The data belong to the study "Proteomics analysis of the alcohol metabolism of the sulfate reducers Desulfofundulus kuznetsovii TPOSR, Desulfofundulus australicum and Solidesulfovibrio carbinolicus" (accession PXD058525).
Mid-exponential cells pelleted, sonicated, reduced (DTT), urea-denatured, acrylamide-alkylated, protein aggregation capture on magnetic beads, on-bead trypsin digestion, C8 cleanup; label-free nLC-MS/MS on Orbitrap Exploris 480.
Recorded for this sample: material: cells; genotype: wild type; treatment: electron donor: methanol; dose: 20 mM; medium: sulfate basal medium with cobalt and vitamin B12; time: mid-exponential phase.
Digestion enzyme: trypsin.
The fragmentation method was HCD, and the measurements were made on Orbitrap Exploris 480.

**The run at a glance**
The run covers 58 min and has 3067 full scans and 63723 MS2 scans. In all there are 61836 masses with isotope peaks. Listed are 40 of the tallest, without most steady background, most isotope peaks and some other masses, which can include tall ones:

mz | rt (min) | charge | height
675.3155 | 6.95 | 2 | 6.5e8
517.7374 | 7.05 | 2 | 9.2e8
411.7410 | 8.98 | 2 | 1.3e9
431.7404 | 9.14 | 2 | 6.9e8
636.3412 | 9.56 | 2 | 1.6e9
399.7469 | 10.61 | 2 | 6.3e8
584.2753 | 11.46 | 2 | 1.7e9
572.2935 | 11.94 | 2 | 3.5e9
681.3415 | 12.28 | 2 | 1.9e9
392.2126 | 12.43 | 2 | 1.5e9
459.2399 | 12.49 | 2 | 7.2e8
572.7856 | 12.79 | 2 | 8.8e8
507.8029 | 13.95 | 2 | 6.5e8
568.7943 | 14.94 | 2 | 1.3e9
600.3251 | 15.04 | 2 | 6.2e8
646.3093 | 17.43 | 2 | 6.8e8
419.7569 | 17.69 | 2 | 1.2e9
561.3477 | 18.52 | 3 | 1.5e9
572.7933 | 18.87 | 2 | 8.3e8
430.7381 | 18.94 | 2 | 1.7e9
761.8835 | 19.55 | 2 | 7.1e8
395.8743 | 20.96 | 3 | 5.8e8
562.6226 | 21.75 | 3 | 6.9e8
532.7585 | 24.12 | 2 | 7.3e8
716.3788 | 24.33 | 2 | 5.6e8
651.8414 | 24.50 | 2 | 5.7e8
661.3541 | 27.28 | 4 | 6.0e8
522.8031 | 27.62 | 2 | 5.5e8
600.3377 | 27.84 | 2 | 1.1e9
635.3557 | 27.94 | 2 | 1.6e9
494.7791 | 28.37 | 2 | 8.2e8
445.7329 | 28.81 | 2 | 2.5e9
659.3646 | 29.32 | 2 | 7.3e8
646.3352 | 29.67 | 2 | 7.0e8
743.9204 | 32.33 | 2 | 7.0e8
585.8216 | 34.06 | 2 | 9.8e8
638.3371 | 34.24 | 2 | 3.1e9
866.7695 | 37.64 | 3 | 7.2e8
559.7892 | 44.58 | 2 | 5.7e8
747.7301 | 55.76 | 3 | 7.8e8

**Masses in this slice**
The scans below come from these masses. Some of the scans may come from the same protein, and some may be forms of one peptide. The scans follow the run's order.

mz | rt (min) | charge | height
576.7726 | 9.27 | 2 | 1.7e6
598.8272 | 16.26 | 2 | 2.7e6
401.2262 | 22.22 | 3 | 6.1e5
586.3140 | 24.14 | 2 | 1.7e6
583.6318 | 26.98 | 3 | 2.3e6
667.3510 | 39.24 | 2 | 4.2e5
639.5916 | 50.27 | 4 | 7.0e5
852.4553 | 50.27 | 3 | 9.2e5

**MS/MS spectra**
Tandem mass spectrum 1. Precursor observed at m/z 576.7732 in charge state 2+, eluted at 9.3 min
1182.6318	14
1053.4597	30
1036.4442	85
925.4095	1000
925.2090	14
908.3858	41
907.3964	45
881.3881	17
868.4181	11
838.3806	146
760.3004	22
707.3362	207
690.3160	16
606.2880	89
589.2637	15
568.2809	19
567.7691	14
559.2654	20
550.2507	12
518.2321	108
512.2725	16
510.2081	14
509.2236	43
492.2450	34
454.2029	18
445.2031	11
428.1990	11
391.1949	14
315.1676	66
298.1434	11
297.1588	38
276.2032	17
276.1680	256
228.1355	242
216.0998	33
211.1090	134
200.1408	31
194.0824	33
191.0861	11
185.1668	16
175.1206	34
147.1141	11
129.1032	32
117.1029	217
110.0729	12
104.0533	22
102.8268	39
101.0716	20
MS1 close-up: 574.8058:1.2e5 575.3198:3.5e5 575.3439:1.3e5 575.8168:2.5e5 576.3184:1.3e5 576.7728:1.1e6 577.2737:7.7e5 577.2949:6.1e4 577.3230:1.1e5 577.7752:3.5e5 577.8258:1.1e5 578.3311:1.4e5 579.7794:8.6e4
Fragment matches:
  101.07 immonium Q
  104.05 immonium M
  175.12 y1
  200.14 a2
  211.11 b2-NH3
  216.10 internal-QS
  228.14 b2
  276.17 y2
  297.16 b3-H2O
  298.14 b3-NH3
  315.17 b3
  391.19 y3
  428.20 b4-H2O
  454.20 y8-H2O++
  492.25 y4
  518.23 y9-H2O++
  567.77 parent-H2O++
  589.26 y5-NH3
  606.29 y5
  690.32 y6-NH3
  707.34 y6
  838.38 y7
  907.40 y8-H2O
  908.39 y8-NH3
  925.41 y8
  1036.44 y9-NH3
  1053.46 y9
ID: VQSMTNTDTR, 99%
Source protein: 4-hydroxy-3-methylbut-2-en-1-yl diphosphate synthase (flavodoxin) (ispG, A0A4P6HJW6, Solidesulfovibrio carbinolicus)

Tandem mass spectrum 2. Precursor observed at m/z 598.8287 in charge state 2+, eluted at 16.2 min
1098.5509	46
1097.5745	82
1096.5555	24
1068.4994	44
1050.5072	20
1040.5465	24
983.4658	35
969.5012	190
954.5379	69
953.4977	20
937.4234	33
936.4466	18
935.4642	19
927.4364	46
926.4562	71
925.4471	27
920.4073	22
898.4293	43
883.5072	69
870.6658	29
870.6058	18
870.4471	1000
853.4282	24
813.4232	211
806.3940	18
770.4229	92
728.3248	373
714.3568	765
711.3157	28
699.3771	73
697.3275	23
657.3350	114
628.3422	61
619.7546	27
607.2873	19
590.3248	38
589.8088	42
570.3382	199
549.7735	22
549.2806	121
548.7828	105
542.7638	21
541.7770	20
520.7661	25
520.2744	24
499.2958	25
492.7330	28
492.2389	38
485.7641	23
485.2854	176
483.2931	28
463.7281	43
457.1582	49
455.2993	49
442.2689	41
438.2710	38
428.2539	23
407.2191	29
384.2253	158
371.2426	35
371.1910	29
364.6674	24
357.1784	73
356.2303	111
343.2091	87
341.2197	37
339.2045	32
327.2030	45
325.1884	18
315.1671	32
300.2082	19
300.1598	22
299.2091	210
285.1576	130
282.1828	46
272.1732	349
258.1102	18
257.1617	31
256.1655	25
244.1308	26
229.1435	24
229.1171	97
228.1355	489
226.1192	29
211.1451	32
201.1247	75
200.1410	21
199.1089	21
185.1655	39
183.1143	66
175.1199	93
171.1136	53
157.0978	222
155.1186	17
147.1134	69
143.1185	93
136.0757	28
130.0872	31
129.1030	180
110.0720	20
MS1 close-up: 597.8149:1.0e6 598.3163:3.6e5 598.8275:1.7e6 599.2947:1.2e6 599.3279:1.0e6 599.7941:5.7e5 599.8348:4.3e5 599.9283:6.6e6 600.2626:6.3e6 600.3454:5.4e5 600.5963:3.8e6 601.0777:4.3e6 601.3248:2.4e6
Fragment matches:
  129.10 a2
  143.12 internal-AV-CO
  157.10 b2
  171.11 internal-AV
  175.12 y1
  200.14 a3
  228.14 b3
  256.17 internal-VGV
  257.16 y2-NH3
  285.16 internal-GAVG
  299.21 a4
  327.20 b4
  356.23 a5
  371.24 y3
  384.23 b5
  407.22 y8++
  455.30 a6
  483.29 b6
  485.29 y4
  657.34 y6
  697.33 y7-NH3
  714.36 y7
  813.42 y8
  853.43 y9-NH3
  870.45 y9
  1040.55 y11
  1097.57 y12
ID: VGAVGVGGDNPVR, 99%
Source protein: 4-hydroxy-3-methylbut-2-en-1-yl diphosphate synthase (flavodoxin) (ispG, A0A4P6HJW6, Solidesulfovibrio carbinolicus)

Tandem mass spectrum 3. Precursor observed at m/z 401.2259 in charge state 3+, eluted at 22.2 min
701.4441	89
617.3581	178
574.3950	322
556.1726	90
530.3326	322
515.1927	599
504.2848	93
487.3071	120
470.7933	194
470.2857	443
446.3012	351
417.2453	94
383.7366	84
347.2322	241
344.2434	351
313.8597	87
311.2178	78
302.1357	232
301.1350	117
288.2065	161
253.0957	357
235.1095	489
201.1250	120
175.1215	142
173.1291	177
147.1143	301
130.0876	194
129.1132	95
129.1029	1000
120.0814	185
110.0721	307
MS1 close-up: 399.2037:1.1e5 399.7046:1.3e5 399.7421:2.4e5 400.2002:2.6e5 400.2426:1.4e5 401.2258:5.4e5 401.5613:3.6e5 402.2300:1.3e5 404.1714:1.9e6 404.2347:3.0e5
Fragment matches:
  110.07 immonium H
  120.08 immonium F
  129.10 y1-H2O
  130.09 y1-NH3
  147.11 y1
  173.13 internal-SL-CO
  201.13 internal-SL
  235.11 a2
  253.10 internal-HD
  313.86 y8+++
  344.24 y6++
  347.23 y3
  446.30 y4
  470.29 y8++
  515.19 b4
  574.40 y5
ID: DFHDIKVSLK, 99%
Source protein: 4-hydroxy-3-methylbut-2-en-1-yl diphosphate synthase (flavodoxin) (ispG, A0A4P6HJW6, Solidesulfovibrio carbinolicus)

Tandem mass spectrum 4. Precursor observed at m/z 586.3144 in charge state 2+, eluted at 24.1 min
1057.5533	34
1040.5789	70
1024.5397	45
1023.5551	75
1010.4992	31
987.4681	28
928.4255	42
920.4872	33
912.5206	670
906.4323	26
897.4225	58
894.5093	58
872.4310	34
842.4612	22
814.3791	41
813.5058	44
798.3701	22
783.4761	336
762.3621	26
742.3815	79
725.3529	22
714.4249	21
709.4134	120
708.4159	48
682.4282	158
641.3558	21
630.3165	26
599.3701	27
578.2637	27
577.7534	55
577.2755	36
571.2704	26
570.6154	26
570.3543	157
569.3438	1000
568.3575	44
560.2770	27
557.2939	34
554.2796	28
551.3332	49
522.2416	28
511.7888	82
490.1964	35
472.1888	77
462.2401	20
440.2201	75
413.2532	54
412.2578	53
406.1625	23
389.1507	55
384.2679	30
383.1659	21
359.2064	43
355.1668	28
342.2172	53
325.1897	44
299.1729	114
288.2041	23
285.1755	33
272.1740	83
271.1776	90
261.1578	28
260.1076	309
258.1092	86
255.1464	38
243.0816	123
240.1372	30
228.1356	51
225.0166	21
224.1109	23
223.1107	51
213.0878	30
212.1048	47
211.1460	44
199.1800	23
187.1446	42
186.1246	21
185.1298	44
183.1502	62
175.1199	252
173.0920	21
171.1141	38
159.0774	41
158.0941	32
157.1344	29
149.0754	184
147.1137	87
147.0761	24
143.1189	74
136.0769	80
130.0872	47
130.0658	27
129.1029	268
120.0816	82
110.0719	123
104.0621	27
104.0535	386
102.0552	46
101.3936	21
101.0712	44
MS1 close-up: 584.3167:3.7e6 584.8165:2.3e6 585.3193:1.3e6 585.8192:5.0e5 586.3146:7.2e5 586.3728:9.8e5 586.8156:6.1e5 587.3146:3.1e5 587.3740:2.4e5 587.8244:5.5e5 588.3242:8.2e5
Fragment matches:
  101.07 immonium Q
  102.06 immonium E
  104.05 immonium M
  158.09 y1-NH3
  175.12 y1
  183.15 internal-LP-CO
  211.15 internal-LP
  243.08 b2-NH3
  255.15 y2-NH3
  258.11 internal-QE
  260.11 b2
  272.17 y2
  285.18 y5++
  359.21 y3
  389.15 b3
  472.19 b4-H2O
  490.20 b4
  511.79 y9-H2O++
  551.33 y5-H2O
  569.34 y5
  682.43 y6
  783.48 y7
  894.51 y8-H2O
  912.52 y8
  1023.56 y9-NH3
  1040.58 y9
ID: MQETLPLSPR, 99%
Source protein: 4-hydroxy-3-methylbut-2-en-1-yl diphosphate synthase (flavodoxin) (ispG, A0A4P6HJW6, Solidesulfovibrio carbinolicus)

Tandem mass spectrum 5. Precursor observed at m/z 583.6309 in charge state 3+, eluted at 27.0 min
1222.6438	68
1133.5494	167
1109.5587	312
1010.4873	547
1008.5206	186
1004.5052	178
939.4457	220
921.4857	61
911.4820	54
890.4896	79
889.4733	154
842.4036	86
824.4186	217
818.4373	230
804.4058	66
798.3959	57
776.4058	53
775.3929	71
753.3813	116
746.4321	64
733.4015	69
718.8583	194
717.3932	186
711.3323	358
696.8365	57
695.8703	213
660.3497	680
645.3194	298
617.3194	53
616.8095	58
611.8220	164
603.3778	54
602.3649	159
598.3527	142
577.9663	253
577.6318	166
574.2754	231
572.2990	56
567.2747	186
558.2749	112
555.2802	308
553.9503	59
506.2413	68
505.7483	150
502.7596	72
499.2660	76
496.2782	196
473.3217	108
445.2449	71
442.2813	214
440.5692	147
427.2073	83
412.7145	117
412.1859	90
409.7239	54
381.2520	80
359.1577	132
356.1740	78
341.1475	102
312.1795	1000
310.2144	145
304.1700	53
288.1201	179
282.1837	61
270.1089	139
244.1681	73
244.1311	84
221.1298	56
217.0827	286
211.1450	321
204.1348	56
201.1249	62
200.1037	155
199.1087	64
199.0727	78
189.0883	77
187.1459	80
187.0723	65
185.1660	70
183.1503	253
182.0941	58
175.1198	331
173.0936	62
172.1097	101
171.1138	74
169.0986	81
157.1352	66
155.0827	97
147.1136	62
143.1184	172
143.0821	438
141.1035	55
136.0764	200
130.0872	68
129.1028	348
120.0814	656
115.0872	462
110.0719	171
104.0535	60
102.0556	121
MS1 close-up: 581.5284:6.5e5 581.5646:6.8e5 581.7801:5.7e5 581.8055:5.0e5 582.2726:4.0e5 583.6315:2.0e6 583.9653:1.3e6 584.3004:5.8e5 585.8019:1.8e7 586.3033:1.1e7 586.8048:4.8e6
Fragment matches:
  110.07 immonium H
  115.09 a2
  120.08 immonium F
  141.10 internal-AP-CO
  143.08 b2
  143.12 internal-VA-CO
  155.08 internal-AT-H2O
  169.10 internal-AP
  171.11 internal-VA
  173.09 internal-AT
  175.12 y1
  183.15 internal-PL-CO
  187.07 internal-DA
  189.09 internal-TD-CO
  199.07 internal-TD-H2O
  211.15 internal-PL
  217.08 internal-TD
  244.13 b3
  270.11 internal-ATD-H2O
  282.18 internal-APL
  288.12 internal-ATD
  310.21 internal-PLV
  312.18 y2
  341.15 b4-H2O
  356.17 y5++
  359.16 b4
  381.25 internal-APLV
  412.19 b5-H2O
  412.71 y6++
  427.21 y3
  496.28 internal-PLVAD
  505.75 y8++
  555.28 y9++
  574.28 y4
  577.63 parent-H2O+++
  577.97 parent-H2O+++ isotope
  611.82 y10++
  660.35 y11++
  695.87 y12++
  711.33 y5
  753.38 y13++
  824.42 y6
  939.45 y7
  1010.49 y8
  1109.56 y9
  1222.64 y10
ID: AATDAPLVADIHFDHR, 99%
Source protein: 4-hydroxy-3-methylbut-2-en-1-yl diphosphate synthase (flavodoxin) (ispG, A0A4P6HJW6, Solidesulfovibrio carbinolicus)

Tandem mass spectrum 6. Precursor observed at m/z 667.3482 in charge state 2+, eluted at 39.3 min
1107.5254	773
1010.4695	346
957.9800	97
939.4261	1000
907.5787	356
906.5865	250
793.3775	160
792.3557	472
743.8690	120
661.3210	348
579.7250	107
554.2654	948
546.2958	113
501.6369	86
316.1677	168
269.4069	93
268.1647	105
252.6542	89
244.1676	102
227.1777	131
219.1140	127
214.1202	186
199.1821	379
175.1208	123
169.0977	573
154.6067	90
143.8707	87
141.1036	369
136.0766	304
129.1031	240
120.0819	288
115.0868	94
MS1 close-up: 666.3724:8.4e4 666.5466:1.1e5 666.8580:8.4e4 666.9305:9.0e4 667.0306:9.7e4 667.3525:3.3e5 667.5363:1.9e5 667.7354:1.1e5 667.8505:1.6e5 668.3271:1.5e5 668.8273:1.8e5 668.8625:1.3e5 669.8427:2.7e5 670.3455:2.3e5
Fragment matches:
  120.08 immonium F
  141.10 internal-PA-CO
  169.10 internal-PA
  175.12 y1
  199.18 a2
  219.11 internal-AF
  227.18 b2
  316.17 internal-PAF
  546.30 y4
  554.27 y9++
  661.32 y5
  792.36 y6
  939.43 y7
  1010.47 y8
  1107.53 y9
ID: LIPAFMDELER, 99%
Source protein: 4-hydroxy-3-methylbut-2-en-1-yl diphosphate synthase (flavodoxin) (ispG, A0A4P6HJW6, Solidesulfovibrio carbinolicus)

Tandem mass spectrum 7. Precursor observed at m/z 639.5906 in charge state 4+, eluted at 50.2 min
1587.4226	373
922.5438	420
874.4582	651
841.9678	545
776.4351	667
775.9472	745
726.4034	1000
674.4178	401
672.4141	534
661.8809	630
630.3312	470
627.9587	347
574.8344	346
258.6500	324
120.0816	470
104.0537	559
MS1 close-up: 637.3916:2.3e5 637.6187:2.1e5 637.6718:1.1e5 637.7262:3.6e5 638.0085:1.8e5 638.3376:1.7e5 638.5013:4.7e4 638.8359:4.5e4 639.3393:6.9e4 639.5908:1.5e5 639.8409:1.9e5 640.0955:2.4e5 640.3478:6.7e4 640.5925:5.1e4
Fragment matches:
  104.05 immonium M
  661.88 y12++
  672.41 y6
  726.40 y13++
  775.95 y14++
  874.46 b9
  922.54 y8
ID: KYGGPTAQAMVESALEHIALLEAR, 60%
Source protein: 4-hydroxy-3-methylbut-2-en-1-yl diphosphate synthase (flavodoxin) (ispG, A0A4P6HJW6, Solidesulfovibrio carbinolicus), if the peptide is right

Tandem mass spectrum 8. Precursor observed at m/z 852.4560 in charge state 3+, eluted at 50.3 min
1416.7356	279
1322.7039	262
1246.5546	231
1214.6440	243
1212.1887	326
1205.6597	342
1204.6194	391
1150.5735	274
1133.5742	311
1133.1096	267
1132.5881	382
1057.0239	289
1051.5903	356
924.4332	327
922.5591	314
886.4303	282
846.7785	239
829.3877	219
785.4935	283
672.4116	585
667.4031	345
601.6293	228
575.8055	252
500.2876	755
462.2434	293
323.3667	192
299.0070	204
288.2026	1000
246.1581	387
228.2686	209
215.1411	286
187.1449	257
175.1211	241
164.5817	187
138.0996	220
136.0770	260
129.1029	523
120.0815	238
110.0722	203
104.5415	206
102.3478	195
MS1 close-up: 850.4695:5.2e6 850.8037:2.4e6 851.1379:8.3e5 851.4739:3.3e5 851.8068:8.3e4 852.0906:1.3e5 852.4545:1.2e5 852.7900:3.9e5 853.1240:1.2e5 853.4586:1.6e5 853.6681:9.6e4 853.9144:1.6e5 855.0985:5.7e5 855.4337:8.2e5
Fragment matches:
  110.07 immonium H
  136.08 immonium Y
  175.12 y1
  246.16 y2
  672.41 y6
  785.49 y7
  846.78 parent-NH3+++
  922.56 y8
  1051.59 y9
  1132.59 y22++
ID: KYGGPTAQAMVESALEHIALLEAR, 90%
Source protein: 4-hydroxy-3-methylbut-2-en-1-yl diphosphate synthase (flavodoxin) (ispG, A0A4P6HJW6, Solidesulfovibrio carbinolicus)

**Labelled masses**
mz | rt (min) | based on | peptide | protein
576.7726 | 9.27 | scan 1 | VQSMTNTDTR | ispG
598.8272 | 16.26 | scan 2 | VGAVGVGGDNPVR | ispG
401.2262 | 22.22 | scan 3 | DFHDIKVSLK | ispG
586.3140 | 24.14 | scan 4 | MQETLPLSPR | ispG
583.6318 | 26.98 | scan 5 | AATDAPLVADIHFDHR | ispG
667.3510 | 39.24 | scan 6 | LIPAFMDELER | ispG
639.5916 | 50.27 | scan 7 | KYGGPTAQAMVESALEHIALLEAR (uncertain) | ispG, if the peptide is right
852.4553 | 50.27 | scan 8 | KYGGPTAQAMVESALEHIALLEAR | ispG

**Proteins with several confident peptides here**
- Scans 1, 2, 3, 4, 5, 6 and 8: 7 peptides of 4-hydroxy-3-methylbut-2-en-1-yl diphosphate synthase (flavodoxin) (ispG, A0A4P6HJW6, Solidesulfovibrio carbinolicus). These scans cover residues 1-10, 18-40, 78-93, 149-182 and 346-356 of its 367 residues. Scan 7 may belong here too.